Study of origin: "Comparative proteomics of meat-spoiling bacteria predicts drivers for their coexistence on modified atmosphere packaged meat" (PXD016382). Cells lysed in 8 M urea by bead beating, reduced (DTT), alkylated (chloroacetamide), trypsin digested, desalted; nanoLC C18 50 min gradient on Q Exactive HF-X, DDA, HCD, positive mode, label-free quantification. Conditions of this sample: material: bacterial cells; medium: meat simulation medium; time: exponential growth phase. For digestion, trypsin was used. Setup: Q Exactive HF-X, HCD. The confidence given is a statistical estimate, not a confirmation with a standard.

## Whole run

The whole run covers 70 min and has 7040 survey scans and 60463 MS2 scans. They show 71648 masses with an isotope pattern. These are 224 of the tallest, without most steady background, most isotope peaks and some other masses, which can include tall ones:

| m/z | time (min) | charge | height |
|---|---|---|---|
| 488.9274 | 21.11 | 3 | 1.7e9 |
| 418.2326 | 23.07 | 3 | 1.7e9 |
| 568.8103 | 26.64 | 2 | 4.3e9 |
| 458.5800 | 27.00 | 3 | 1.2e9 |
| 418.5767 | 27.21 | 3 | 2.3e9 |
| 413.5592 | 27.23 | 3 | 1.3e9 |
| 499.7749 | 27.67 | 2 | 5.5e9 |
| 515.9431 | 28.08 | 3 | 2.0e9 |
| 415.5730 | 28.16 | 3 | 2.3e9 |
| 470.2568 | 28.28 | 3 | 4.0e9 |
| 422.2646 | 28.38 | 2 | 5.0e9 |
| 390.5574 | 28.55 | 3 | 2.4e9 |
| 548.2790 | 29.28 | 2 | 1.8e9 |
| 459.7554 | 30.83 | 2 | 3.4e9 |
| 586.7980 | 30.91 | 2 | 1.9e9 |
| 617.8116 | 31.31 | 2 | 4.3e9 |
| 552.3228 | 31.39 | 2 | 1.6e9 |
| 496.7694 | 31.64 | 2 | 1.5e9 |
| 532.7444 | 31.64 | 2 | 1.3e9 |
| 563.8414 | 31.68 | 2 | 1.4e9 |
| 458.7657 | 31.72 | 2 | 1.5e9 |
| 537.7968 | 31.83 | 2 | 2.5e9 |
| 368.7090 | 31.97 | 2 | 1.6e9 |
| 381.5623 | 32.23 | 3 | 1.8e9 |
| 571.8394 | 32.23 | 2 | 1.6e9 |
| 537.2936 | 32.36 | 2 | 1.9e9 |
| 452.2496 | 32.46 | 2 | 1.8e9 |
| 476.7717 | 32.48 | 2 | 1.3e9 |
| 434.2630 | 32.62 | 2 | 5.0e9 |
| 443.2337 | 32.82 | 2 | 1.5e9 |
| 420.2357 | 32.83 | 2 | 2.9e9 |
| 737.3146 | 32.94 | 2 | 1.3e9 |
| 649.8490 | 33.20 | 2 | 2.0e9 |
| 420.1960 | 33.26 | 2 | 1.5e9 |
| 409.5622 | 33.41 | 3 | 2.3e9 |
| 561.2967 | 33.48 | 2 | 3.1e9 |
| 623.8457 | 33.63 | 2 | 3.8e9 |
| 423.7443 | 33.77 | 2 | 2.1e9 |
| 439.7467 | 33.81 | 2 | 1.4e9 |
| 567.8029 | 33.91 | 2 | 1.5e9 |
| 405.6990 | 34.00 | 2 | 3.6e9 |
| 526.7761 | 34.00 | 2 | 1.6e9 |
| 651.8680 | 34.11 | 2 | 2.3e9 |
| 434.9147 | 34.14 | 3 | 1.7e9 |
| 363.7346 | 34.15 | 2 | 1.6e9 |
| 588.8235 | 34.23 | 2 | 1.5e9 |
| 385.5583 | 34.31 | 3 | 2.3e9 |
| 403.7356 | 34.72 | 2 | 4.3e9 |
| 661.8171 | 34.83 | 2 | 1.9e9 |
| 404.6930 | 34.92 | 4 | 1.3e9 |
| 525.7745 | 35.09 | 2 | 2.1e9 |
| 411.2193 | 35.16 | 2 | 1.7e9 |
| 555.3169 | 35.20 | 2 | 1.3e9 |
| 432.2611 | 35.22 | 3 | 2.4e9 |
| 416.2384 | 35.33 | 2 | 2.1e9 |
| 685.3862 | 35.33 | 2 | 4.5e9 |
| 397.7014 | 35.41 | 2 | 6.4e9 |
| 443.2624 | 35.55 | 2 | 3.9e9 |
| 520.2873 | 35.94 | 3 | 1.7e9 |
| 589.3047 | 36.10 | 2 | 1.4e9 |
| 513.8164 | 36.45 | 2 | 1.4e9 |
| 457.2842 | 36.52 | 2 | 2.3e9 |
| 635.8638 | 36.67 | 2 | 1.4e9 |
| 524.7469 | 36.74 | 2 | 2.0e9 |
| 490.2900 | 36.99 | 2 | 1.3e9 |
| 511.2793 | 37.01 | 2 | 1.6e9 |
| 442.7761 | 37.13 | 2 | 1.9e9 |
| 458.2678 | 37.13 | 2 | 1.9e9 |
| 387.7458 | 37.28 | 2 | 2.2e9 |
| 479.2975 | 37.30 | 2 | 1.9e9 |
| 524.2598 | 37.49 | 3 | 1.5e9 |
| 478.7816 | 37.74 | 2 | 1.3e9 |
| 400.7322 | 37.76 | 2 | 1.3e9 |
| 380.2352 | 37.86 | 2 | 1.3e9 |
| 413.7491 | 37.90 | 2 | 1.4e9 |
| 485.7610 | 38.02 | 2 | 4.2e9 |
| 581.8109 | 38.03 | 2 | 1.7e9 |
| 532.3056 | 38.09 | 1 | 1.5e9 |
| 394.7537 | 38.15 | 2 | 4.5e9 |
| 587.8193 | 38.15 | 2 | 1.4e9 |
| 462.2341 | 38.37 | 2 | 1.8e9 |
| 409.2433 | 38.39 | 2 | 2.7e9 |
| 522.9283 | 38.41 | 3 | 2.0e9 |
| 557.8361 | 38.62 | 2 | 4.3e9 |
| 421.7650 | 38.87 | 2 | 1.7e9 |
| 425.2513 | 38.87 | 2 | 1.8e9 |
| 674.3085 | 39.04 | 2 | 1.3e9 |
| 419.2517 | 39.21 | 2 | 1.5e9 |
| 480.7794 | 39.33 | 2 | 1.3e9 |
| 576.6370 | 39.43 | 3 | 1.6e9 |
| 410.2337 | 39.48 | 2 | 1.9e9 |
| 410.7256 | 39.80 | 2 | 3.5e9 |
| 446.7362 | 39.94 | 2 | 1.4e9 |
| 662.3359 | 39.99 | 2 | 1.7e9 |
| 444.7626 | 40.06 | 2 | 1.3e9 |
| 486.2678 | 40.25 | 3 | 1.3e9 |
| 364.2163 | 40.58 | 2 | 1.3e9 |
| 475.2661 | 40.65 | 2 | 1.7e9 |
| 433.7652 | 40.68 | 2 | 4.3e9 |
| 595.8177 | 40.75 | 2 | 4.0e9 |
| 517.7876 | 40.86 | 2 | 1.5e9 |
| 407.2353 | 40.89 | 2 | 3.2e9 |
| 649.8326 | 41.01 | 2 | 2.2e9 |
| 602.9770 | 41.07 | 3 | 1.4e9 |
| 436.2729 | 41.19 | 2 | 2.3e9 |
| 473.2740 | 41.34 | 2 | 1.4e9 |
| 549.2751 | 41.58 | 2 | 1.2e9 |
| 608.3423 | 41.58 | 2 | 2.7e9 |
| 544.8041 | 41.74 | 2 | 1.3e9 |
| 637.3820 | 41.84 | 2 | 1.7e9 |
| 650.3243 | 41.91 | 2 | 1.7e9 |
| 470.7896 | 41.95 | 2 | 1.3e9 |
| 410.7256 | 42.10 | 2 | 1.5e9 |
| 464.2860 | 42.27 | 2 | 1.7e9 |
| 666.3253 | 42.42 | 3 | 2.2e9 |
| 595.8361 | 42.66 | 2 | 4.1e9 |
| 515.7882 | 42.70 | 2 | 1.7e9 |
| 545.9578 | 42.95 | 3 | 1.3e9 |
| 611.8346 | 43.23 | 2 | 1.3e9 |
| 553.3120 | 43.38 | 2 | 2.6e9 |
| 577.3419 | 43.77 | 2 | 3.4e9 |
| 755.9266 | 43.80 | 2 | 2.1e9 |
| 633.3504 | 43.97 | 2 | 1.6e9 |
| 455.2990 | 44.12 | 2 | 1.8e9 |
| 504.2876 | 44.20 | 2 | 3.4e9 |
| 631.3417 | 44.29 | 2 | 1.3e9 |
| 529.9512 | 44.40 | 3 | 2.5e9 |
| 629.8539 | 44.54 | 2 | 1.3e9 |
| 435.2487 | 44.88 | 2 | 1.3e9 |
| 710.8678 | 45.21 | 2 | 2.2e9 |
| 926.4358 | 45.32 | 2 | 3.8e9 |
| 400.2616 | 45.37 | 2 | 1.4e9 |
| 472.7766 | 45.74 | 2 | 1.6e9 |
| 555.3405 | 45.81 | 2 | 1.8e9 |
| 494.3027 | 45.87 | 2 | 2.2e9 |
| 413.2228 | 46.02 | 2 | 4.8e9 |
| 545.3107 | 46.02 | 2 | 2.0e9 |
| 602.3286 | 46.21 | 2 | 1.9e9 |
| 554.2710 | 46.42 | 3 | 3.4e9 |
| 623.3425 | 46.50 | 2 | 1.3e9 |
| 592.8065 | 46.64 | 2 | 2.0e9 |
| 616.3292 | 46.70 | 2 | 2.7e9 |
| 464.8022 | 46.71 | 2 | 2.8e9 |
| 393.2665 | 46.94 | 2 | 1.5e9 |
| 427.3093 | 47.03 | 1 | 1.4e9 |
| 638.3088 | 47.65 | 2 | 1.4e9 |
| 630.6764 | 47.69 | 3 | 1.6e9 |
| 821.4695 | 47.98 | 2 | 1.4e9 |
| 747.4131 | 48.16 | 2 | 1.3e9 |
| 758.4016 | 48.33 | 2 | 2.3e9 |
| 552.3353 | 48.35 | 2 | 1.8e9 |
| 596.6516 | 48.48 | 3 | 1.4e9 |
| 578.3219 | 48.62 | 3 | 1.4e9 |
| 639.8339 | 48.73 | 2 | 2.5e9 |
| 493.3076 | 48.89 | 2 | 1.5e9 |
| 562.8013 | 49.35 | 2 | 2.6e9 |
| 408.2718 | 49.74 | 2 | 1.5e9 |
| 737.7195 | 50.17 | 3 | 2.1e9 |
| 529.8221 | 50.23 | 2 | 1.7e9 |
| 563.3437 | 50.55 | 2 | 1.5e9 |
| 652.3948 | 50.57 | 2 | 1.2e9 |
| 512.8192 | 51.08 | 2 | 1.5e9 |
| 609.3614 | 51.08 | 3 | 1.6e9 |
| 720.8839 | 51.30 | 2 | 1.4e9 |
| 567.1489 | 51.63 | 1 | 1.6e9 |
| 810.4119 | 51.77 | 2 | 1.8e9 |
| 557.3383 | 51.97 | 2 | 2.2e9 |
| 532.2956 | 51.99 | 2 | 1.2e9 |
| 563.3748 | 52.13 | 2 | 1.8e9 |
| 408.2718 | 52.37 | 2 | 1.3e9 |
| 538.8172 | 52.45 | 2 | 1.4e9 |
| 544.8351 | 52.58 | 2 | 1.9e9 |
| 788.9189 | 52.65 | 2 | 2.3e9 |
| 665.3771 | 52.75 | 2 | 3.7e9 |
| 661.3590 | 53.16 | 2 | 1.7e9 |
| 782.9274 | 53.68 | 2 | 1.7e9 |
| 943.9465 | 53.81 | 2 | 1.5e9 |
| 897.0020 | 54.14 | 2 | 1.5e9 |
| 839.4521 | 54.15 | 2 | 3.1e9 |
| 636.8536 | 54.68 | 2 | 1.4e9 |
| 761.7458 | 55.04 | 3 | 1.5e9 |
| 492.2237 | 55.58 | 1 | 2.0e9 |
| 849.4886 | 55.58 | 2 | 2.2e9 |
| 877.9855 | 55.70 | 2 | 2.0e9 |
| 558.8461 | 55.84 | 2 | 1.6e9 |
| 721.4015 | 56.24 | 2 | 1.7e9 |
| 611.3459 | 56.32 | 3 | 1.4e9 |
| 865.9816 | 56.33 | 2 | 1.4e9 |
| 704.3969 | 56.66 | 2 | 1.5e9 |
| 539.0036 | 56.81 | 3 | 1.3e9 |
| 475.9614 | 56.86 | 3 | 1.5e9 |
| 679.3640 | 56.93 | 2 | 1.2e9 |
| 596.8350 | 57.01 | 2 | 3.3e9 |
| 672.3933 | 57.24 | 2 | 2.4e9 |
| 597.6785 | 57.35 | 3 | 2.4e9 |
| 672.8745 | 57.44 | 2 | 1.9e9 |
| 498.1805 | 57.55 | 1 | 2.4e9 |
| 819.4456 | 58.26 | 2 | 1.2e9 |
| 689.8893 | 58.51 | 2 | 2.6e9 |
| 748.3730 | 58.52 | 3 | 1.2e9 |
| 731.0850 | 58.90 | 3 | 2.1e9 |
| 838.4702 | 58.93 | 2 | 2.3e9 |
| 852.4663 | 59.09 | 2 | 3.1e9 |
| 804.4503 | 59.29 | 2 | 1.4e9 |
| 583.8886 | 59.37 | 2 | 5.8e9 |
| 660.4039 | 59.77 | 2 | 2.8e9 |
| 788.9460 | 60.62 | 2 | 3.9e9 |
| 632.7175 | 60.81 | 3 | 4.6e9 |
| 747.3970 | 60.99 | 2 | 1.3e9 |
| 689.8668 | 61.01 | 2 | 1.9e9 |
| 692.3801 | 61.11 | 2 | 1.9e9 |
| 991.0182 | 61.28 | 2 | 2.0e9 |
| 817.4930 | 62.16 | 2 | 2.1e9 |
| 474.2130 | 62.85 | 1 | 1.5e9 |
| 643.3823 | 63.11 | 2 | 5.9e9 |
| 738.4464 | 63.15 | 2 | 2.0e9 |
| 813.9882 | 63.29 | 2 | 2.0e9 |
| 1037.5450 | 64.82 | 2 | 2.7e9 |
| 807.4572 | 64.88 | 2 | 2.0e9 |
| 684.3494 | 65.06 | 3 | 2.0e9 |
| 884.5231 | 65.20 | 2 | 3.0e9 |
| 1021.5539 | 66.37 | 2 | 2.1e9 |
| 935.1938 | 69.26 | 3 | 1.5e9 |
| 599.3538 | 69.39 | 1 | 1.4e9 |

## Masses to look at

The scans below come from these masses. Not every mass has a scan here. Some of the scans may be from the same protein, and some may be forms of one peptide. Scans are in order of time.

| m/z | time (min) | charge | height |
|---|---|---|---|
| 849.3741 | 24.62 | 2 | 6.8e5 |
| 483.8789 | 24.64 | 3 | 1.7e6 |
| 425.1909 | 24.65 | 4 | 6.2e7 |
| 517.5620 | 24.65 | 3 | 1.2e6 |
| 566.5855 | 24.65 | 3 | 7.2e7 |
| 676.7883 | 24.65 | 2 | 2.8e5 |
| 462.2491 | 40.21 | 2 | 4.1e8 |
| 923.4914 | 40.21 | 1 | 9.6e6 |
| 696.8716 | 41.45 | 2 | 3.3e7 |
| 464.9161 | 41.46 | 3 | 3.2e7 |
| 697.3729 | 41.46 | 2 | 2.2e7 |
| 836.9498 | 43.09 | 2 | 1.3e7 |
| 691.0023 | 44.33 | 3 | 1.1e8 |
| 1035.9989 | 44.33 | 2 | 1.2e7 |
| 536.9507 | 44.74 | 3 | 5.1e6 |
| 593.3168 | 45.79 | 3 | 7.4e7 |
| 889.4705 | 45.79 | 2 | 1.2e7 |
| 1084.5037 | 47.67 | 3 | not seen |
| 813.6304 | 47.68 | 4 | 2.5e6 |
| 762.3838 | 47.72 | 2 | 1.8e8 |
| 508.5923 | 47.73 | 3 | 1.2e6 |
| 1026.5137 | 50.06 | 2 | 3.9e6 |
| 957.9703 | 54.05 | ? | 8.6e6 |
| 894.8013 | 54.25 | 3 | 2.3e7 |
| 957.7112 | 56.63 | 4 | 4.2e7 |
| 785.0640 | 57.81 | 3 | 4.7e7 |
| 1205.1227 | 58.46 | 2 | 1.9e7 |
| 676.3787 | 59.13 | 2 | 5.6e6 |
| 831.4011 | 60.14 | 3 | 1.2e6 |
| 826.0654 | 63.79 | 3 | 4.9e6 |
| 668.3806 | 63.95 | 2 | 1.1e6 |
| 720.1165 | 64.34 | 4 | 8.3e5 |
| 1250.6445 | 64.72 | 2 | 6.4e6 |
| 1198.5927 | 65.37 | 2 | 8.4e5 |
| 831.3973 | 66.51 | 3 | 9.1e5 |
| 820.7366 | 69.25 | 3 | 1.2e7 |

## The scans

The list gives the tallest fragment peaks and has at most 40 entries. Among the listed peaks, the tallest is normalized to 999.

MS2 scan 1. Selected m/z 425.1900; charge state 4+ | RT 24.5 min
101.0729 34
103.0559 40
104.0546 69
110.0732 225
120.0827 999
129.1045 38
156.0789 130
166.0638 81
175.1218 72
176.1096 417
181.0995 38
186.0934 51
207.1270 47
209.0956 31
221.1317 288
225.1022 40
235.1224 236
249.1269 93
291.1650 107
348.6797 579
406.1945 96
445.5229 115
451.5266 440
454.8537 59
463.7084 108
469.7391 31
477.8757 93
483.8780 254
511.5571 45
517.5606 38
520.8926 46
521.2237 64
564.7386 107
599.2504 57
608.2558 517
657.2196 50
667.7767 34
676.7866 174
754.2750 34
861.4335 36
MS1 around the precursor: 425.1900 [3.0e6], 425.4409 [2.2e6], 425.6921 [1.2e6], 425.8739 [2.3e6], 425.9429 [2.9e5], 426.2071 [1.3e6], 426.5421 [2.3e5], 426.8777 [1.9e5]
Candidates: {"FTPHSSDDDDRSYR": "99%"}
Fragment annotation: 175.1218 y1; 291.1650 y4++; 348.6797 y5++; 406.1945 y6++; 463.7084 y7++; 521.2237 y8++; 564.7386 y9++; 608.2558 y10++; 676.7866 y11++; 451.5266 y11+++; 483.8780 y12+++; 517.5606 y13+++; 249.1269 b2; 599.2504 y10-H2O++; 667.7767 y11-H2O++; 221.1317 a2; 207.1270 int PH-CO; 225.1022 int HS; 235.1224 int PH; 110.0732 H immonium; 120.0827 F immonium

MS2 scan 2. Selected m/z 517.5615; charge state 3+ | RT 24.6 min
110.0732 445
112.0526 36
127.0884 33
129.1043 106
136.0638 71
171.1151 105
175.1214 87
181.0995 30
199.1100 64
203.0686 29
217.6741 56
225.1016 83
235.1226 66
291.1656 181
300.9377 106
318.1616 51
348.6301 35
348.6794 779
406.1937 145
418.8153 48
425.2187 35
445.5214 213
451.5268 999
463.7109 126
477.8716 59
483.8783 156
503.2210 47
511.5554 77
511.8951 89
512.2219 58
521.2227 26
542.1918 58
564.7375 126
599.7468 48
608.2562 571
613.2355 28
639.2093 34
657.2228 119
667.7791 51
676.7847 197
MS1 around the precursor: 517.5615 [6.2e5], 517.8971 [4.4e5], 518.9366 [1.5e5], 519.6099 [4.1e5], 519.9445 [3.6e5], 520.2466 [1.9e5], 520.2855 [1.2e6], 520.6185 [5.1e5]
Compared with scan 1, the neutral mass is about 147.07 Da lighter. The two peak together, so the shorter may have broken off the longer in the ion source. Recurring here: scan 1's y6++, y7++, y8++, y9++, y10++, y11++, y11+++ and y12+++.
Candidates: {"TPHSSDDDDRSYR": "99%"}
Fragment annotation: 175.1214 y1; 425.2187 y3; 291.1656 y4++; 348.6794 y5++; 406.1937 y6++; 463.7109 y7++; 521.2227 y8++; 564.7375 y9++; 608.2562 y10++; 676.7847 y11++; 451.5268 y11+++; 483.8783 y12+++; 199.1100 b2; 512.2219 y8-H2O++; 599.7468 y10-NH3++; 667.7791 y11-H2O++; 181.0995 b2-H2O; 318.1616 b3-H2O; 171.1151 a2; 511.5554 prec-H2O+++; 203.0686 int SD; 225.1016 int HS; 235.1226 int PH; 110.0732 H immonium

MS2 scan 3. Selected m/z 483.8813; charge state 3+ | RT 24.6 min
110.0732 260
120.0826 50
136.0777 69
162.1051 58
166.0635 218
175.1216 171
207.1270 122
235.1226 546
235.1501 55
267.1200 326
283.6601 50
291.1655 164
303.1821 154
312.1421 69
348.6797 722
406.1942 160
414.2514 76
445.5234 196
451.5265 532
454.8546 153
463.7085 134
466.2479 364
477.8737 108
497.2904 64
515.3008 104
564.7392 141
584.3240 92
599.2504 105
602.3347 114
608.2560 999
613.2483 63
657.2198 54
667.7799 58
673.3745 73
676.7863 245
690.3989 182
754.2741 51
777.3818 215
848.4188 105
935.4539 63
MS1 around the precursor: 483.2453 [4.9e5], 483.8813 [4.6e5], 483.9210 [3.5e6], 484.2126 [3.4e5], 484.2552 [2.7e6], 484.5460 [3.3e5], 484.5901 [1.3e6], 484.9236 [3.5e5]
Relative to scan 2, the neutral mass is about 101.04 Da lighter. The two peak together, so the shorter may have broken off the longer in the ion source. Shared peaks include that scan's y4++, y5++, y6++, y7++, y9++, y10++, y11++ and y11+++.
Candidates: {"PHSSDDDDRSYR": "99%"}
Fragment annotation: 175.1216 y1; 291.1655 y4++; 348.6797 y5++; 406.1942 y6++; 463.7085 y7++; 564.7392 y9++; 608.2560 y10++; 676.7863 y11++; 451.5265 y11+++; 235.1226 b2; 754.2741 b7; 599.2504 y10-H2O++; 667.7799 y11-H2O++; 207.1270 a2; 477.8737 prec-H2O+++; 110.0732 H immonium; 136.0777 Y immonium

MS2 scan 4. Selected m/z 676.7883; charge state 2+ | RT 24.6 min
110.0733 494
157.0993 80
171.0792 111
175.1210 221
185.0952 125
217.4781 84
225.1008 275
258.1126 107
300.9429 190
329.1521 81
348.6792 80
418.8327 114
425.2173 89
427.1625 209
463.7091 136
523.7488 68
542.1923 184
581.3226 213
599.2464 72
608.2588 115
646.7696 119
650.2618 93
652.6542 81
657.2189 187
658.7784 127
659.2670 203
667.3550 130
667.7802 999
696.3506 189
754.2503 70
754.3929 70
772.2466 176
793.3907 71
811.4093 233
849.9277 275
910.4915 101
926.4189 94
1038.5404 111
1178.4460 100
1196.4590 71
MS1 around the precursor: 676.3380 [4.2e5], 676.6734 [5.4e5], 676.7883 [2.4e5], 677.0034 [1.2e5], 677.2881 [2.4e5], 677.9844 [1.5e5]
Compared with scan 3, this peptide measures about 97.06 Da lighter. The two peak together, so the shorter may have broken off the longer in the ion source. Shared peaks include scan 3's y1, y5++, y7++ and y10++. Moved by the same mass: that scan's b7 to 657.2189 (b6 here).
Candidates: {"HSSDDDDRSYR": "99%"}
Fragment annotation: 175.1210 y1; 425.2173 y3; 581.3226 y4; 696.3506 y5; 348.6792 y5++; 463.7091 y7++; 608.2588 y10++; 225.1008 b2; 427.1625 b4; 542.1923 b5; 657.2189 b6; 772.2466 b7; 1178.4460 b10; 599.2464 y10-H2O++; 667.7802 prec-H2O++; 110.0733 H immonium

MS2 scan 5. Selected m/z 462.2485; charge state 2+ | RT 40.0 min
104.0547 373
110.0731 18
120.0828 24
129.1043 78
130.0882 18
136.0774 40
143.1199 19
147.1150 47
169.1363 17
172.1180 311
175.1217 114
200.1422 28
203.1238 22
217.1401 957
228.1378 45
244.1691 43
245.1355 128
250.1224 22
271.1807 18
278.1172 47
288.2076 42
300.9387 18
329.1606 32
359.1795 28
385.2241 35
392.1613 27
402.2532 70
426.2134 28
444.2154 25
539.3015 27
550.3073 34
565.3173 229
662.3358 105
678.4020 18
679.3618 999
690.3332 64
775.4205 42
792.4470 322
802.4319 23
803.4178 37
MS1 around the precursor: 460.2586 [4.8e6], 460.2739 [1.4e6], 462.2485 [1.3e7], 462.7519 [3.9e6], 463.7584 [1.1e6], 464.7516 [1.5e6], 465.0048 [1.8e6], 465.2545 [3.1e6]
Candidates: {"MLNYNIR": "99%"}
Fragment annotation: 175.1217 y1; 288.2076 y2; 402.2532 y3; 565.3173 y4; 679.3618 y5; 792.4470 y6; 245.1355 b2; 359.1795 b3; 271.1807 y2-NH3; 385.2241 y3-NH3; 662.3358 y5-NH3; 775.4205 y6-NH3; 217.1401 a2; 200.1422 int LN-CO; 228.1378 int LN; 250.1224 int NY-CO; 278.1172 int NY; 392.1613 int NYN; 104.0547 M immonium; 136.0774 Y immonium

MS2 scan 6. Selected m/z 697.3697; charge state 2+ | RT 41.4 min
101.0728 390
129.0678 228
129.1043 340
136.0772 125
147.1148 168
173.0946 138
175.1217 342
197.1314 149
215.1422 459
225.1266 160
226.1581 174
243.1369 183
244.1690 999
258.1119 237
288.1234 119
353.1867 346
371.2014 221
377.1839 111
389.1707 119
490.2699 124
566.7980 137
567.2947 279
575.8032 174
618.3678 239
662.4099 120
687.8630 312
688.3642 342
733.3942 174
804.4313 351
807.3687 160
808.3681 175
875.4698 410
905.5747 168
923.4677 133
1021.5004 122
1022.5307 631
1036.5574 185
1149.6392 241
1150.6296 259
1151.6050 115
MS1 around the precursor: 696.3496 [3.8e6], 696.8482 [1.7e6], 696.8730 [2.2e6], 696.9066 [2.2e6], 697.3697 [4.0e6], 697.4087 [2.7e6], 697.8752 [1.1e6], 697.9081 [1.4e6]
Candidates: {"ELQFAADKLSDR with an M+1 precursor": "99%"}
Fragment annotation: 175.1217 y1; 377.1839 y3; 490.2699 y4; 618.3678 y5; 733.3942 y6; 804.4313 y7; 875.4698 y8; 1022.5307 y9; 575.8032 y10++; 243.1369 b2; 371.2014 b3; 566.7980 y10-H2O++; 567.2947 y10-NH3++; 225.1266 b2-H2O; 353.1867 b3-H2O; 215.1422 a2; 687.8630 prec-H2O++; 688.3642 prec-NH3++; 258.1119 int AAD; 101.0728 Q immonium

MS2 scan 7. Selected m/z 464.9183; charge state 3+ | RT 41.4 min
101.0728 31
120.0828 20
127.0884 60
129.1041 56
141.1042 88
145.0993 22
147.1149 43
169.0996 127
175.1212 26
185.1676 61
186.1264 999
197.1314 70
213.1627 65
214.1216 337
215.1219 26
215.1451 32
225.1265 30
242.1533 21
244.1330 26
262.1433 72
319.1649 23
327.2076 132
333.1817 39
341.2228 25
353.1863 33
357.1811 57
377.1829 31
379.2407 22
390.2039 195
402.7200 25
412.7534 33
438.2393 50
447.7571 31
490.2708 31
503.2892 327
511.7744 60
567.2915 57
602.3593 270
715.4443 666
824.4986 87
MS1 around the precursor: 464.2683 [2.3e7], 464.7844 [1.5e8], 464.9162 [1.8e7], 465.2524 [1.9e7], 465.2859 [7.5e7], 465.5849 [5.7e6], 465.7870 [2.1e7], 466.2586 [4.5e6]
Candidates: {"ELQFAADKLSDR": "90%"}
Fragment annotation: 175.1212 y1; 377.1829 y3; 490.2708 y4; 402.7200 y7++; 438.2393 y8++; 511.7744 y9++; 567.2915 y10-NH3++; 225.1265 b2-H2O; 353.1863 b3-H2O; 215.1451 a2; 101.0728 Q immonium; 120.0828 F immonium
Apparently also in the isolation window: NVLVIGADK (2+, m/z 464.78): 147.1149 y1; 214.1216 b2; 262.1433 y2; 327.2076 b3; 333.1817 y3; 390.2039 y4; 503.2892 y5; 602.3593 y6; 715.4443 y7

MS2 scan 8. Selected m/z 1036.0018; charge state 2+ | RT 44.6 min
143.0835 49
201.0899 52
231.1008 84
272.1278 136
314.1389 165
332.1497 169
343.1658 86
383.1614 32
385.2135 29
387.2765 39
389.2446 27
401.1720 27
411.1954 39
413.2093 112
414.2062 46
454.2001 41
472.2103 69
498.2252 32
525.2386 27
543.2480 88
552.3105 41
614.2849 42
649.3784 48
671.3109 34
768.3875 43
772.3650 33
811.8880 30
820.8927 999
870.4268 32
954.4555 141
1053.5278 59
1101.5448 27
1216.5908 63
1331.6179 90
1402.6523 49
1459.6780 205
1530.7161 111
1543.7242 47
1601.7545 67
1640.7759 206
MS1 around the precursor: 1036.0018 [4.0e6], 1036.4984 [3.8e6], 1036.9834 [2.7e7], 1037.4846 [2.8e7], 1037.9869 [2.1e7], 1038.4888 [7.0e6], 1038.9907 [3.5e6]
Candidates: {"TETVPPTDEHEADFDIVR": "90%"}
Fragment annotation: 387.2765 y3; 649.3784 y5; 1101.5448 y9; 1543.7242 y13; 772.3650 y13++; 1640.7759 y14; 820.8927 y14++; 870.4268 y15++; 231.1008 b2; 332.1497 b3; 811.8880 y14-H2O++; 314.1389 b3-H2O; 413.2093 b4-H2O; 201.0899 int EA; 411.1954 int PPTD
Apparently also in the isolation window: AAEAEAAGADYVGESEYLEK (2+, m/z 1036.98): 143.0835 b2; 272.1278 b3; 343.1658 b4; 389.2446 y3; 472.2103 b5; 543.2480 b6; 552.3105 y4; 614.2849 b7; 671.3109 b8; 768.3875 y6; 954.4555 y8; 1053.5278 y9; 1216.5908 y10; 1331.6179 y11; 1402.6523 y12; 1459.6780 y13; 1530.7161 y14; 1601.7545 y15

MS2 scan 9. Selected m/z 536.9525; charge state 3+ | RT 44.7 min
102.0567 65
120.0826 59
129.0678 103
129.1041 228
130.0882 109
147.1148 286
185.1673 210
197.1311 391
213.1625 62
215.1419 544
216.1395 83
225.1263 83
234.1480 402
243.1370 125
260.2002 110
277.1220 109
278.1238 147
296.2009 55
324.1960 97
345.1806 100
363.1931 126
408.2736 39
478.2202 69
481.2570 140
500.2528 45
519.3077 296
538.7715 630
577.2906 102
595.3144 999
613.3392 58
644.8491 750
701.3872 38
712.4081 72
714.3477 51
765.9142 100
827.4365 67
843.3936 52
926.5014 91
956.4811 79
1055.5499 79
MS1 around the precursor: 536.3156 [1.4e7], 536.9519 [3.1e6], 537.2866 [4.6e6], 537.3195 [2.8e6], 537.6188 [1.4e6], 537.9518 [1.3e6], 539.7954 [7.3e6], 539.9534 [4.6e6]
Candidates: unassigned

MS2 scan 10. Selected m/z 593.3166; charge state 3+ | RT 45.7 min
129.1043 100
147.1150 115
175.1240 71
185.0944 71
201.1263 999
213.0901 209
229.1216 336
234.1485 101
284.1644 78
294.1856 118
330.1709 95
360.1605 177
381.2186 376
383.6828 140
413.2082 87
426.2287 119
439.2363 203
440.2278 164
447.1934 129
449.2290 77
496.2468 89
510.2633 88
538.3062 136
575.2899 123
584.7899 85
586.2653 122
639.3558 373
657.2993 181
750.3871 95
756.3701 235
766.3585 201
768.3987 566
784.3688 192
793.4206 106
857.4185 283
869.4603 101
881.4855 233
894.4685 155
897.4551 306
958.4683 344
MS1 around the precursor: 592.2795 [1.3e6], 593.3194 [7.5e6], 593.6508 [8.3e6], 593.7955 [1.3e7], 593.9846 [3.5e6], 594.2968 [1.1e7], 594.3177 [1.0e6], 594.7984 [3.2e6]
Candidates: {"ARDGEGPTLIETVTYR": "90%"}
Fragment annotation: 175.1240 y1; 439.2363 y3; 538.3062 y4; 639.3558 y5; 768.3987 y6; 881.4855 y7; 586.2653 b6; 784.3688 b8; 897.4551 b9; 449.2290 b9++; 750.3871 y6-H2O; 766.3585 b8-H2O; 383.6828 b8-H2O++; 440.2278 b9-H2O++; 869.4603 a9
Apparently also in the isolation window: DLTTVM(+15.99)SEFK (2+, m/z 593.80): 147.1150 y1; 229.1216 b2; 294.1856 y2; 330.1709 b3; 510.2633 y4; 657.2993 y5; 756.3701 y6; 857.4185 y7; 958.4683 y8

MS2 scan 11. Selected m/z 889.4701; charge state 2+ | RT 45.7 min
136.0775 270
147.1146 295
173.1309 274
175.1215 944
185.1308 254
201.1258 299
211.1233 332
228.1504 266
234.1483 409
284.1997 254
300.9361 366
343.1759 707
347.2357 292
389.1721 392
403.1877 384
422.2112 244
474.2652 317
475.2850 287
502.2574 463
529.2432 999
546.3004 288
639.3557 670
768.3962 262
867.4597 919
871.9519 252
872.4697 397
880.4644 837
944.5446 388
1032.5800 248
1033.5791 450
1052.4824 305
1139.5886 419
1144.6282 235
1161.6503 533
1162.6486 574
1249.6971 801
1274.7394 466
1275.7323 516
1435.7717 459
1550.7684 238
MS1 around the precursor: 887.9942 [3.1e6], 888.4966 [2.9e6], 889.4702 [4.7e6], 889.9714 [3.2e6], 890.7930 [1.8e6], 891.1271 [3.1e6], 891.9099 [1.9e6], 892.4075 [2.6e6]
Same neutral mass as scan 10, in a different charge state and at about the same time. The peaks in common include scan 10's y1, y5 and y6.
Candidates: {"ARDGEGPTLIETVTYR": "90%"}
Fragment annotation: 175.1215 y1; 639.3557 y5; 768.3962 y6; 1249.6971 y11; 1435.7717 y13; 1550.7684 y14; 228.1504 b2; 343.1759 b3; 529.2432 b5; 1139.5886 b11; 422.2112 y3-NH3; 211.1233 b2-NH3; 880.4644 prec-H2O++; 136.0775 Y immonium
Apparently also in the isolation window: LSSDVIQTNQTLQLSK (2+, m/z 887.99): 147.1146 y1; 201.1258 b2; 234.1483 y2; 347.2357 y3; 403.1877 b4; 502.2574 b5; 1032.5800 y9

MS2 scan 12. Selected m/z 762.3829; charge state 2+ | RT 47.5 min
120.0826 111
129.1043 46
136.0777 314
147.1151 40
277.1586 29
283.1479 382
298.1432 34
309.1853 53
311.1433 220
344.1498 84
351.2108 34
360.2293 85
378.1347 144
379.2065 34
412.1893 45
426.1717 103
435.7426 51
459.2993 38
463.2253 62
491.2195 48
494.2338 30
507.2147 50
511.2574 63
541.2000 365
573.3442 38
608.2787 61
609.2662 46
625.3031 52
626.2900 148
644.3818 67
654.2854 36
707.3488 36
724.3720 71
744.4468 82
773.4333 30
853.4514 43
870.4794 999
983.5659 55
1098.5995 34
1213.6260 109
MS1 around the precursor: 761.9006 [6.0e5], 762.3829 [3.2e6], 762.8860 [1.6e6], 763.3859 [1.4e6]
Candidates: {"YFDDIPEANVNVK": "99%"}
Fragment annotation: 147.1151 y1; 360.2293 y3; 459.2993 y4; 573.3442 y5; 644.3818 y6; 773.4333 y7; 870.4794 y8; 435.7426 y8++; 983.5659 y9; 1098.5995 y10; 1213.6260 y11; 311.1433 b2; 426.1717 b3; 541.2000 b4; 654.2854 b5; 129.1043 y1-H2O; 853.4514 y8-NH3; 283.1479 a2; 626.2900 a5; 298.1432 int PEA; 344.1498 int DDI; 378.1347 int FDD; 412.1893 int PEAN; 491.2195 int FDDI; 511.2574 int PEANV; 625.3031 int PEANVN; 120.0826 F immonium; 136.0777 Y immonium

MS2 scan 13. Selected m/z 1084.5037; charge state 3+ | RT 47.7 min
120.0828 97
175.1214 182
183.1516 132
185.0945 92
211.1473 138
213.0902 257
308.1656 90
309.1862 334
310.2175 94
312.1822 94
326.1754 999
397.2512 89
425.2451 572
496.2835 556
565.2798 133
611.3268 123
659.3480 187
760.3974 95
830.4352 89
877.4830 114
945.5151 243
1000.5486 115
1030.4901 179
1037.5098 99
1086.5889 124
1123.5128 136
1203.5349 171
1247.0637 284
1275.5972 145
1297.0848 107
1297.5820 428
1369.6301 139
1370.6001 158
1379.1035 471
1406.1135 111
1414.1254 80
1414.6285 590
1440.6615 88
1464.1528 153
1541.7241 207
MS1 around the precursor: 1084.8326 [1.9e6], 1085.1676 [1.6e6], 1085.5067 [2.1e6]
Candidates: {"DPIVAYTSC(+57.02)GEGSSNQGDFHEGINFASVHR": "90%"}
Fragment annotation: 175.1214 y1; 312.1822 y2; 830.4352 y7; 1000.5486 y9; 1297.0848 y24++; 1414.1254 y26++; 213.0902 b2; 326.1754 b3; 425.2451 b4; 496.2835 b5; 659.3480 b6; 760.3974 b7; 308.1656 b3-H2O; 185.0945 a2; 397.2512 a4; 183.1516 int PI-CO; 211.1473 int PI; 310.2175 int PIV; 120.0828 F immonium

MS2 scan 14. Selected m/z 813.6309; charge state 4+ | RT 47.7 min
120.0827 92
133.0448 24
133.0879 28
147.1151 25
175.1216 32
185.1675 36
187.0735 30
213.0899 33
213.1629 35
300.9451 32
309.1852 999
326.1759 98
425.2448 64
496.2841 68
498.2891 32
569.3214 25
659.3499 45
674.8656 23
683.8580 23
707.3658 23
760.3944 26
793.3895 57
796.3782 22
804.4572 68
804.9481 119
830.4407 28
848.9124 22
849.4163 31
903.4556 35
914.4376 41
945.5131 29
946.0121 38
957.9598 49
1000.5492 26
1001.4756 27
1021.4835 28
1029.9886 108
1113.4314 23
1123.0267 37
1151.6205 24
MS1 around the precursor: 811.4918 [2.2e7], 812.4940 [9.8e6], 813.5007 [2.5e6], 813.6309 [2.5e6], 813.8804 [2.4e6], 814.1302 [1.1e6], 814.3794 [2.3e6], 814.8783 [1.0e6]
Same neutral mass as scan 13, at another charge and at about the same time. Shared peaks include that scan's b3, b4, b5, b6, b7, y1, y7 and y9.
Candidates: {"DPIVAYTSC(+57.02)GEGSSNQGDFHEGINFASVHR": "99%"}
Fragment annotation: 175.1216 y1; 498.2891 y4; 569.3214 y5; 830.4407 y7; 1000.5492 y9; 707.3658 y12++; 793.3895 y14++; 914.4376 y16++; 957.9598 y17++; 1001.4756 y18++; 1029.9886 y19++; 1123.0267 y21++; 213.0899 b2; 326.1759 b3; 425.2448 b4; 496.2841 b5; 659.3499 b6; 760.3944 b7; 848.9124 y15-NH3++; 1021.4835 y19-NH3++; 120.0827 F immonium; 133.0448 C(cam) immonium; 849.4163 y15-NH3++ isotope

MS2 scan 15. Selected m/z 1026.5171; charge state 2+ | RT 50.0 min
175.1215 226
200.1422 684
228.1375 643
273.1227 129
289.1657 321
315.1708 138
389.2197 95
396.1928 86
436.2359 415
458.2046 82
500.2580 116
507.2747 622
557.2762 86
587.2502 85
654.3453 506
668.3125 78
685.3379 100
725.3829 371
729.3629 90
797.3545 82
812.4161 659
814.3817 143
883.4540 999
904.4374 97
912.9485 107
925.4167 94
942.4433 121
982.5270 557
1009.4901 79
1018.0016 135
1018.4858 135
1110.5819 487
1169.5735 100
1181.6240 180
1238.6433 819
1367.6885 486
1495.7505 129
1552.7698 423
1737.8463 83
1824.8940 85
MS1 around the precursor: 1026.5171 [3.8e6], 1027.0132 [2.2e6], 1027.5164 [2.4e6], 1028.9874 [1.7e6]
Candidates: {"NISGQGQEGAQVASAFAFNR": "99%"}
Fragment annotation: 175.1215 y1; 289.1657 y2; 436.2359 y3; 507.2747 y4; 654.3453 y5; 725.3829 y6; 812.4161 y7; 883.4540 y8; 982.5270 y9; 1110.5819 y10; 1181.6240 y11; 1238.6433 y12; 1367.6885 y13; 1495.7505 y14; 1552.7698 y15; 1737.8463 y17; 1824.8940 y18; 912.9485 y18++; 228.1375 b2; 315.1708 b3; 500.2580 b5; 557.2762 b6; 685.3379 b7; 814.3817 b8; 942.4433 b10; 1169.5735 b12; 904.4374 y18-NH3++; 668.3125 b7-NH3; 797.3545 b8-NH3; 925.4167 b10-NH3; 200.1422 a2; 1018.0016 prec-NH3++; 273.1227 int SGQ

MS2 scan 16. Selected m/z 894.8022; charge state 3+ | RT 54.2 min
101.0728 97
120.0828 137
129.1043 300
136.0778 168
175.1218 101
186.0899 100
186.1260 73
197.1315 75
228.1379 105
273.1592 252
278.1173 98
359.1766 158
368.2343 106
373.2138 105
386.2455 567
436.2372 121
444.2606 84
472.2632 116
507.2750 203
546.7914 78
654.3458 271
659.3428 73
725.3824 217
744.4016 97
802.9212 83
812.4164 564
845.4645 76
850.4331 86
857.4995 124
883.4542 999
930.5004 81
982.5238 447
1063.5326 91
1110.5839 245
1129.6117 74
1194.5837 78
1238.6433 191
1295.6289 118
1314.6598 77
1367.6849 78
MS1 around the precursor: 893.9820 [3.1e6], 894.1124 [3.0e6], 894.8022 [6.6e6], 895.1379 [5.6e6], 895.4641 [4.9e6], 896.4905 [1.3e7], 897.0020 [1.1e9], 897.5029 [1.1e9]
Candidates: {"SGKIPFNISGQGQEGAQVASAFAFNR with an M+1 precursor": "99%"}
Fragment annotation: 175.1218 y1; 436.2372 y3; 507.2750 y4; 654.3458 y5; 725.3824 y6; 812.4164 y7; 883.4542 y8; 982.5238 y9; 1110.5839 y10; 1238.6433 y12; 1367.6849 y13; 273.1592 b3; 386.2455 b4; 857.4995 b8; 1129.6117 b11; 850.4331 b17++; 546.7914 y10-H2O++; 368.2343 b4-H2O; 186.0899 int GQ; 186.1260 int GK; 228.1379 int NI; 359.1766 int PFN; 472.2632 int IPFN; 101.0728 Q immonium; 120.0828 F immonium

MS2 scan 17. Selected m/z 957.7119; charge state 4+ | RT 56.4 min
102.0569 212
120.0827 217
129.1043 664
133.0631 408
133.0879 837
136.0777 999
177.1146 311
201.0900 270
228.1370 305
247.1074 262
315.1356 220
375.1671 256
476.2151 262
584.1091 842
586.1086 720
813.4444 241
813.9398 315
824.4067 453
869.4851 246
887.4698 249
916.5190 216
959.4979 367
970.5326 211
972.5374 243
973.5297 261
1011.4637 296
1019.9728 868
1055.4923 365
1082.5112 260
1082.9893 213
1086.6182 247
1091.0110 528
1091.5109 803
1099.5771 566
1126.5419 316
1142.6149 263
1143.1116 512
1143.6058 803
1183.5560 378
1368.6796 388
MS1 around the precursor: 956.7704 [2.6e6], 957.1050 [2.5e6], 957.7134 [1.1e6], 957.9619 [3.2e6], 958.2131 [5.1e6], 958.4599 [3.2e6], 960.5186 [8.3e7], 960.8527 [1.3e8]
Candidates: {"VKAEIQEATEYAENAAAPAVETLGHHVYDEDTQGGN": "90%"}
Fragment annotation: 133.0631 y1; 247.1074 y3; 375.1671 y4; 476.2151 y5; 1019.9728 y19++; 1055.4923 y20++; 1091.0110 y21++; 1183.5560 y23++; 869.4851 b8; 970.5326 b9; 1099.5771 b10; 824.4067 b15++; 1011.4637 y19-NH3++; 315.1356 int AEN; 102.0569 E immonium; 136.0777 Y immonium; 1091.5109 y21++ isotope

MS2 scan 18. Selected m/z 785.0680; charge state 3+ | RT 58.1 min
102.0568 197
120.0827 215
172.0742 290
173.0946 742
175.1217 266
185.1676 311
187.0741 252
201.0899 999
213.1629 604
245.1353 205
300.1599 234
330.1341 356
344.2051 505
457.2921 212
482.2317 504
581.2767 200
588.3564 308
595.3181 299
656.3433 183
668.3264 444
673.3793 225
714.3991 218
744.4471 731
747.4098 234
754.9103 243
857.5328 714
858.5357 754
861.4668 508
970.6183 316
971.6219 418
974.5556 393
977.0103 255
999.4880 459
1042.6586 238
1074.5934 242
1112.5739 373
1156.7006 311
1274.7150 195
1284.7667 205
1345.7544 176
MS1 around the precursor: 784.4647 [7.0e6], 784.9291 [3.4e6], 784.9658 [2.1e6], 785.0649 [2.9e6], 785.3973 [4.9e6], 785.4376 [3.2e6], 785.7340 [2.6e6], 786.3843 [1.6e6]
Candidates: {"AEEASEDLYASIDLVSDKLER": "90%"}
Fragment annotation: 175.1217 y1; 747.4098 y6; 1074.5934 y9; 1274.7150 y11; 1345.7544 y12; 673.3793 y12++; 754.9103 y13++; 977.0103 y17++; 201.0899 b2; 330.1341 b3; 173.0946 a2; 102.0568 E immonium
Apparently also in the isolation window: GNLGANAILGVSIAAAR (2+, m/z 784.46): 172.0742 b2; 588.3564 y6; 744.4471 y8; 857.5328 y9; 970.6183 y10

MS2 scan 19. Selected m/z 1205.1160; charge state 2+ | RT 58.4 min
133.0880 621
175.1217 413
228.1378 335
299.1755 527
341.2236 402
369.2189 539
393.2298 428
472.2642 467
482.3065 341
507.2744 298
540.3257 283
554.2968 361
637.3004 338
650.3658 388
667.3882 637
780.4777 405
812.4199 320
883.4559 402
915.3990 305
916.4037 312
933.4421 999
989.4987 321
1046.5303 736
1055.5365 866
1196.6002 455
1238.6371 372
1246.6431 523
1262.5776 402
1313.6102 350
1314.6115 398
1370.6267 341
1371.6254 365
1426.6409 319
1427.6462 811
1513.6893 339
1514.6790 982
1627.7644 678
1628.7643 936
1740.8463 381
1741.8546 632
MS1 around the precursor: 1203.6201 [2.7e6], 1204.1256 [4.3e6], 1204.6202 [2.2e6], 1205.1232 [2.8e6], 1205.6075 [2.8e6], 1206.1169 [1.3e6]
Against scan 15, the neutral mass is about 357.20 Da heavier. Recurring here: scan 15's y1, y4, y7, y8 and y12.
Candidates: {"IPFNISGQGQEGAQVASAFAFNR": "90%"}
Fragment annotation: 175.1217 y1; 507.2744 y4; 812.4199 y7; 883.4559 y8; 1238.6371 y12; 472.2642 b4; 1196.6002 prec-NH3++
Apparently also in the isolation window: GVAQALADSDAYSIIGGGDSAAAAEK (2+, m/z 1204.61): 228.1378 b3; 540.3257 b6; 933.4421 y11; 1046.5303 y12; 1246.6431 y14

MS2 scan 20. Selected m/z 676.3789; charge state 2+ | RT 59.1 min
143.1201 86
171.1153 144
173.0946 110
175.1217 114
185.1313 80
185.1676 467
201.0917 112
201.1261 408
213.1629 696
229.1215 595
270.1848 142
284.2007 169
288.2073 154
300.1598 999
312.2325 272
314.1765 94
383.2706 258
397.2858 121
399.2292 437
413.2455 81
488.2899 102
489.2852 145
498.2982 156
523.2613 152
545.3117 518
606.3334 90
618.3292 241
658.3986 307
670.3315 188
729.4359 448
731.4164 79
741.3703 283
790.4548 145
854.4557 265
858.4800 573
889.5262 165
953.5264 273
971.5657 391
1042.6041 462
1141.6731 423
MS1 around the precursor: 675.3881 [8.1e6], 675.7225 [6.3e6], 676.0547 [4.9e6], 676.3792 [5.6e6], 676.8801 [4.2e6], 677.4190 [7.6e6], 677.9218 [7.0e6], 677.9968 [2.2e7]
Candidates: {"DLAVVLAFGM(+15.99)TAK": "99%"}
Fragment annotation: 523.2613 y5; 670.3315 y6; 741.3703 y7; 854.4557 y8; 953.5264 y9; 229.1215 b2; 300.1598 b3; 399.2292 b4; 498.2982 b5; 606.3334 y6-CH4SO; 790.4548 y8-CH4SO; 889.5262 y9-CH4SO; 201.1261 a2; 270.1848 int AVV; 284.2007 int LAV; 312.2325 int VVL; 383.2706 int LAVV

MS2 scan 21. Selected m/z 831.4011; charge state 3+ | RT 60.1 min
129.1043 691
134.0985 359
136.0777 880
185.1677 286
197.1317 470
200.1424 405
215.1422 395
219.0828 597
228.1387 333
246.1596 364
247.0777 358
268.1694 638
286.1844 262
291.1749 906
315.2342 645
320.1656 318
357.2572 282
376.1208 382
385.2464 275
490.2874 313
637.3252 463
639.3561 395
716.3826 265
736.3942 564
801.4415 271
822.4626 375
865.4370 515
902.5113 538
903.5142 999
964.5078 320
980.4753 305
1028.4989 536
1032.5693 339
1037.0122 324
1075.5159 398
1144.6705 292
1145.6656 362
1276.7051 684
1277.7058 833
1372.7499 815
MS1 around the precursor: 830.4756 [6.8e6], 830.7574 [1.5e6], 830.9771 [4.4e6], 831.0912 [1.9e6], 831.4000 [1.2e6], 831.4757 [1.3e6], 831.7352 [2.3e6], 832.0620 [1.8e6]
Candidates: {"DMELDKETLLEM(+15.99)YEVM(+15.99)LMAR": "85%"}
Fragment annotation: 246.1596 y2; 490.2874 y4; 637.3252 y5; 736.3942 y6; 865.4370 y7; 1028.4989 y8; 247.0777 b2; 376.1208 b3; 1075.5159 b9; 801.4415 y7-CH4SO; 964.5078 y8-CH4SO; 219.0828 a2; 136.0777 Y immonium

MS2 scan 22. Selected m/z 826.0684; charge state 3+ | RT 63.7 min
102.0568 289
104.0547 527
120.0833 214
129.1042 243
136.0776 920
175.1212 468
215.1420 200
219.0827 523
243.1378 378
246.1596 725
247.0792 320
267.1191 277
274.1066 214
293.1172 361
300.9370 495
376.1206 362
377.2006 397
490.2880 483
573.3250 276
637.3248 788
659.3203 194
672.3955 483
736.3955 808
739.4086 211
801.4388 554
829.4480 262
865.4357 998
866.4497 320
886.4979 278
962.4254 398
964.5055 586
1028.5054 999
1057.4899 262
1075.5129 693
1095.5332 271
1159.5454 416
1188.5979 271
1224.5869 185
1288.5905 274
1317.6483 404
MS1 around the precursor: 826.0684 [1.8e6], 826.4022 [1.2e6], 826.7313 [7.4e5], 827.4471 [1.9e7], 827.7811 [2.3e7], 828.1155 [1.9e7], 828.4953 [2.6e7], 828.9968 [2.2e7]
Compared with scan 21, the neutral mass is about 16.00 Da lighter. The peaks in common include that scan's b3, b9, y2, y4, y5, y6, y7 and y8.
Candidates: {"DMELDKETLLEMYEVM(+15.99)LMAR": "99%"}
Fragment annotation: 175.1212 y1; 246.1596 y2; 377.2006 y3; 490.2880 y4; 637.3248 y5; 736.3955 y6; 865.4357 y7; 1028.5054 y8; 1159.5454 y9; 1288.5905 y10; 247.0792 b2; 376.1206 b3; 962.4254 b8; 1075.5129 b9; 1188.5979 b10; 1317.6483 b11; 659.3203 b11++; 573.3250 y5-CH4SO; 672.3955 y6-CH4SO; 801.4388 y7-CH4SO; 964.5055 y8-CH4SO; 1224.5869 y10-CH4SO; 219.0827 a2; 215.1420 int TL; 243.1378 int EL; 293.1172 int YE; 102.0568 E immonium; 104.0547 M immonium; 136.0776 Y immonium

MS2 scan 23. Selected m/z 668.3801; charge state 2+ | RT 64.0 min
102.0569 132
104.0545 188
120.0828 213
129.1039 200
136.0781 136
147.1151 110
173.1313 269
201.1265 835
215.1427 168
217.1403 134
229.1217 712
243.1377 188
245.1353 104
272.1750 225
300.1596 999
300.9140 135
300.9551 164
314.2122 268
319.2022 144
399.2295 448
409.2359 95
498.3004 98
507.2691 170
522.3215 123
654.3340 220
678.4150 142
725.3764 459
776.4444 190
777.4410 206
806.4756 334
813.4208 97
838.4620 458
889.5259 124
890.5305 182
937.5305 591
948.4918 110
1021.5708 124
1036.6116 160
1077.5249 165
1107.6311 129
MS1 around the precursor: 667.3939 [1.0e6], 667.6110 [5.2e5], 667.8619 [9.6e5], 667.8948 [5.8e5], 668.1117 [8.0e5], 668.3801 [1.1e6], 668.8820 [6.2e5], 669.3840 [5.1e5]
Against scan 20, the neutral mass is about 16.00 Da lighter. Recurring here: scan 20's b2, b3, b4 and b5. Moved by the same mass: that scan's y5 to 507.2691, y6 to 654.3340, y7 to 725.3764, y8 to 838.4620, y9 to 937.5305.
Candidates: {"DLAVVLAFGMTAK": "99%"}
Fragment annotation: 147.1151 y1; 319.2022 y3; 507.2691 y5; 654.3340 y6; 725.3764 y7; 838.4620 y8; 937.5305 y9; 1107.6311 y11; 229.1217 b2; 300.1596 b3; 399.2295 b4; 498.3004 b5; 129.1039 y1-H2O; 201.1265 a2; 104.0545 M immonium; 120.0828 F immonium

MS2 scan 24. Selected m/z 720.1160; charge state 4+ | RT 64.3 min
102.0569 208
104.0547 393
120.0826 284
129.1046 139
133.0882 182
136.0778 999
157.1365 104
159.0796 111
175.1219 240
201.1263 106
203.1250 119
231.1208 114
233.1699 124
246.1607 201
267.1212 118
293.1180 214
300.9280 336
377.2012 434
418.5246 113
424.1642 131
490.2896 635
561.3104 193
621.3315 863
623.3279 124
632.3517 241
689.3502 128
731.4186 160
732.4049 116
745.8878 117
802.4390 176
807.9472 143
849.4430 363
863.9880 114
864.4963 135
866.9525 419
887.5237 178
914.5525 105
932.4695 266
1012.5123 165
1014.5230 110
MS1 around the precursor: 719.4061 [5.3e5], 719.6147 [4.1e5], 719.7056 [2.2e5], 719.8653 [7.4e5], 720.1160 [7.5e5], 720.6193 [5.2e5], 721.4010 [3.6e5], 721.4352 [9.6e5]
Candidates: {"ASLKDM(+15.99)ELDKETLLEMYEVMLMAR with an M+2 precursor": "90%"}
Fragment annotation: 175.1219 y1; 246.1607 y2; 377.2012 y3; 490.2896 y4; 621.3315 y5; 849.4430 y7; 1012.5123 y8; 159.0796 b2; 689.3502 b12++; 745.8878 b13++; 802.4390 b14++; 866.9525 b15++; 932.4695 b16++; 201.1263 int SL; 203.1250 int VM-CO; 231.1208 int VM; 293.1180 int YE; 424.1642 int EMY; 102.0569 E immonium; 104.0547 M immonium; 136.0778 Y immonium

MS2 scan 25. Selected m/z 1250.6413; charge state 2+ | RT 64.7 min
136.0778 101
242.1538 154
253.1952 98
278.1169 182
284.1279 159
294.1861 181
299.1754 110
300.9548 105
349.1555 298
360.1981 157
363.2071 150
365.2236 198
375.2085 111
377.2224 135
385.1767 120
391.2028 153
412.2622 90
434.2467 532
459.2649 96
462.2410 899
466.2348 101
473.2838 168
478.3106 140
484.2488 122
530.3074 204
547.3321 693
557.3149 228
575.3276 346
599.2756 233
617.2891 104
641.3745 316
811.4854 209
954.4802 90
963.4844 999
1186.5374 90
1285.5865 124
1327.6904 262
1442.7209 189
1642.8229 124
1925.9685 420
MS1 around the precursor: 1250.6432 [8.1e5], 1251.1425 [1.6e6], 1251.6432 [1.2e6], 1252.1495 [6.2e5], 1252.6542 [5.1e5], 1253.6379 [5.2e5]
Candidates: {"AIGYGIPGETVDGNDMVAVYLAFK": "90%"}
Fragment annotation: 294.1861 y2; 365.2236 y3; 478.3106 y4; 641.3745 y5; 811.4854 y7; 1327.6904 y12; 1442.7209 y13; 1925.9685 y18; 963.4844 y18++; 242.1538 b3; 462.2410 b5; 575.3276 b6; 954.4802 y18-H2O++; 557.3149 b6-H2O; 434.2467 a5; 547.3321 a6; 278.1169 int GYG; 284.1279 int PGE; 385.1767 int PGET; 391.2028 int IGYG; 484.2488 int PGETV; 599.2756 int PGETVD; 136.0778 Y immonium

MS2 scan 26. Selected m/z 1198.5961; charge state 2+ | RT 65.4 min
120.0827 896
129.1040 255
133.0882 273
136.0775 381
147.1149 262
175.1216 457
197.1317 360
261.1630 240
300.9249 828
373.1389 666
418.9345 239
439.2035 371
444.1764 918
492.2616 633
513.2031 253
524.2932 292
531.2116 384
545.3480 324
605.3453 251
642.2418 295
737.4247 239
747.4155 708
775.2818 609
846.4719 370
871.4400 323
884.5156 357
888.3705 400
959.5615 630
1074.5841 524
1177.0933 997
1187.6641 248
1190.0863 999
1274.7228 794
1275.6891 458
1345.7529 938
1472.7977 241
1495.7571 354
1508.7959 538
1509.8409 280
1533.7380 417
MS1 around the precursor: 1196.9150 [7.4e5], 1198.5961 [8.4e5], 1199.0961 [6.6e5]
Compared with scan 18, this peptide measures about 43.00 Da heavier. Recurring here: scan 18's y1, y6, y9, y11 and y12. Shifted by that mass: scan 18's b3 to 373.1389.
Candidates: {"(+43.01)-AEEASEDLYASIDLVSDKLER": "90%"}
Fragment annotation: 175.1216 y1; 545.3480 y4; 747.4155 y6; 846.4719 y7; 959.5615 y8; 1074.5841 y9; 1187.6641 y10; 1274.7228 y11; 1345.7529 y12; 1508.7959 y13; 373.1389 b3; 444.1764 b4; 531.2116 b5; 775.2818 b7; 888.3705 b8; 513.2031 b5-H2O; 642.2418 b6-H2O; 1190.0863 prec-NH3++; 136.0775 Y immonium

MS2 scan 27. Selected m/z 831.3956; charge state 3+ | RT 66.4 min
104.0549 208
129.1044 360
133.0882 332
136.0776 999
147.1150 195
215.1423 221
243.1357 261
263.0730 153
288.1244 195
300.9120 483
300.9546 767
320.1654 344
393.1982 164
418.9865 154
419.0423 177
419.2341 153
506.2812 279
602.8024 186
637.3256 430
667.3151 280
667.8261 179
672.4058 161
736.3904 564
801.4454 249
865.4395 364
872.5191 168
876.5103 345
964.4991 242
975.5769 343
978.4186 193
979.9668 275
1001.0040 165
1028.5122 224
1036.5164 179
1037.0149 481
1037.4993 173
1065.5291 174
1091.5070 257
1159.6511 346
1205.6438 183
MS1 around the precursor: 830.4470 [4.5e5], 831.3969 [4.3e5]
Same precursor as scan 21, but 6 min later. A modification may sit on another residue here, which would move the fragments between the two sites. Shared peaks include scan 21's y5, y6, y7 and y8.
Candidates: {"DM(+15.99)ELDKETLLEMYEVMLM(+15.99)AR": "99%"}
Fragment annotation: 393.1982 y3; 506.2812 y4; 637.3256 y5; 736.3904 y6; 865.4395 y7; 1028.5122 y8; 263.0730 b2; 978.4186 b8; 1091.5070 b9; 602.8024 b10++; 667.3151 b11++; 964.4991 y8-CH4SO; 104.0549 M immonium; 136.0776 Y immonium

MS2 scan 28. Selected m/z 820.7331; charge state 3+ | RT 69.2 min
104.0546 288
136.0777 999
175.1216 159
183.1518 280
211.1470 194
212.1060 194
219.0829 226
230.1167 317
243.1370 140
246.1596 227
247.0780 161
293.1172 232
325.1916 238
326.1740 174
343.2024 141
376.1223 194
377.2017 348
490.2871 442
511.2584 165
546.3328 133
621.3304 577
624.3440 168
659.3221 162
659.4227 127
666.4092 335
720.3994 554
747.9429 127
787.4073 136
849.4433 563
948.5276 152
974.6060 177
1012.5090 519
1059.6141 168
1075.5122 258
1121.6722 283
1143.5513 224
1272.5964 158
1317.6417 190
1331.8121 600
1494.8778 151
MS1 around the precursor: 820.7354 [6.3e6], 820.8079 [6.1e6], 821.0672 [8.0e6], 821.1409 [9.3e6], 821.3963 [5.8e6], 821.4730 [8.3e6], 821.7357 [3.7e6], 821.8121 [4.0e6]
Compared with scan 22, the neutral mass is about 16.01 Da lighter. The peaks in common include scan 22's b3, b9, b11, b11++, y1, y2, y3 and y4. Shifted by that mass: that scan's y5 to 621.3304, y6 to 720.3994, y7 to 849.4433, y8 to 1012.5090, y9 to 1143.5513.
Candidates: {"DMELDKETLLEMYEVMLMAR": "99%"}
Fragment annotation: 175.1216 y1; 246.1596 y2; 377.2017 y3; 490.2871 y4; 621.3304 y5; 720.3994 y6; 849.4433 y7; 1012.5090 y8; 1143.5513 y9; 1272.5964 y10; 247.0780 b2; 376.1223 b3; 1075.5122 b9; 1317.6417 b11; 659.3221 b11++; 219.0829 a2; 243.1370 int EL; 293.1172 int YE; 104.0546 M immonium; 136.0777 Y immonium
Apparently also in the isolation window: QTLPLDNALYPIFTTILAAEKK (3+, m/z 820.81): 230.1167 b2; 343.2024 b3; 546.3328 y5; 974.6060 y9; 1121.6722 y10; 1331.8121 y12; 1494.8778 y13

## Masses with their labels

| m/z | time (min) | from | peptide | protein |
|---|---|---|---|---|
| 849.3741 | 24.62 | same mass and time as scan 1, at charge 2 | FTPHSSDDDDRSYR | bkdAA |
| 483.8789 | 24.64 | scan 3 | PHSSDDDDRSYR | bkdAA |
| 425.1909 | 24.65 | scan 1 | FTPHSSDDDDRSYR | bkdAA |
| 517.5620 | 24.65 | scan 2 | TPHSSDDDDRSYR | bkdAA |
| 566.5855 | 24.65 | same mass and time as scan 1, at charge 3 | FTPHSSDDDDRSYR | bkdAA |
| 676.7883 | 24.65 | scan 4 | HSSDDDDRSYR | bkdAA |
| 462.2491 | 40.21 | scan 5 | MLNYNIR | raiA |
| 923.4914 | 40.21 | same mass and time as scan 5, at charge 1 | MLNYNIR | raiA |
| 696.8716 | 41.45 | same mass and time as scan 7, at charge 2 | ELQFAADKLSDR | bkdAA |
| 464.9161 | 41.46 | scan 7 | ELQFAADKLSDR | bkdAA |
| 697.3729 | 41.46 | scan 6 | ELQFAADKLSDR with an M+1 precursor | bkdAA |
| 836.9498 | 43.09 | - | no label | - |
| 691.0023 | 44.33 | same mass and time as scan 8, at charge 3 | TETVPPTDEHEADFDIVR | raiA |
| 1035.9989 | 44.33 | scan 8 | TETVPPTDEHEADFDIVR | raiA |
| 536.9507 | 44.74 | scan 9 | no label | - |
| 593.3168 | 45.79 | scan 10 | ARDGEGPTLIETVTYR | bkdAA |
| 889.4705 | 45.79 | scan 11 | ARDGEGPTLIETVTYR | bkdAA |
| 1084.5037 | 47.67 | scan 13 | DPIVAYTSC(+57.02)GEGSSNQGDFHEGINFASVHR | bkdAA |
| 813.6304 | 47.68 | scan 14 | DPIVAYTSC(+57.02)GEGSSNQGDFHEGINFASVHR | bkdAA |
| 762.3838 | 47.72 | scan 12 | YFDDIPEANVNVK | raiA |
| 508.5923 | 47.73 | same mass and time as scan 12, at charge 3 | YFDDIPEANVNVK | raiA |
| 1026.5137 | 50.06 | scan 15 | NISGQGQEGAQVASAFAFNR | bkdAA |
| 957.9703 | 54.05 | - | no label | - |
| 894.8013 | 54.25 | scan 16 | SGKIPFNISGQGQEGAQVASAFAFNR with an M+1 precursor | bkdAA |
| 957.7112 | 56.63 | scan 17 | VKAEIQEATEYAENAAAPAVETLGHHVYDEDTQGGN | bkdAA |
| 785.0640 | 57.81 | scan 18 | AEEASEDLYASIDLVSDKLER | raiA |
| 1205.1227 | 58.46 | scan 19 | IPFNISGQGQEGAQVASAFAFNR | bkdAA |
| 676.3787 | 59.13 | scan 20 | DLAVVLAFGM(+15.99)TAK | bkdAA |
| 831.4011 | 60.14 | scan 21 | DMELDKETLLEM(+15.99)YEVM(+15.99)LMAR | bkdAA |
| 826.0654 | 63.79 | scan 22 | DMELDKETLLEMYEVM(+15.99)LMAR | bkdAA |
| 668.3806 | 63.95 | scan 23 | DLAVVLAFGMTAK | bkdAA |
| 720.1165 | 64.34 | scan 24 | ASLKDM(+15.99)ELDKETLLEMYEVMLMAR with an M+2 precursor | bkdAA |
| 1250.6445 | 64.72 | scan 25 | AIGYGIPGETVDGNDMVAVYLAFK | bkdAA |
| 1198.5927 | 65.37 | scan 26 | (+43.01)-AEEASEDLYASIDLVSDKLER | raiA |
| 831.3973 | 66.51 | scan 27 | DM(+15.99)ELDKETLLEMYEVMLM(+15.99)AR | bkdAA |
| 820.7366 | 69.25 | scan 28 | DMELDKETLLEMYEVMLMAR | bkdAA |

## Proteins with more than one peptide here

- Scans 1, 2, 3, 4, 6, 7, 10, 11, 13, 14, 15, 16, 17, 19, 20, 21, 22, 23, 24, 25, 27 and 28: 15 peptides of 2-oxoisovalerate dehydrogenase subunit alpha (bkdAA, A0A2X0QP21). These scans cover residues 11-34, 46-71, 82-94, 151-180, 199-234, 240-269 and 308-343 of its 343 residues.
- Scans 5, 8, 12, 18 and 26: 4 peptides of Ribosome hibernation promoting factor (raiA, A0A1D2KJE2). These scans cover residues 1-7, 31-43, 67-87 and 109-126 of its 179 residues.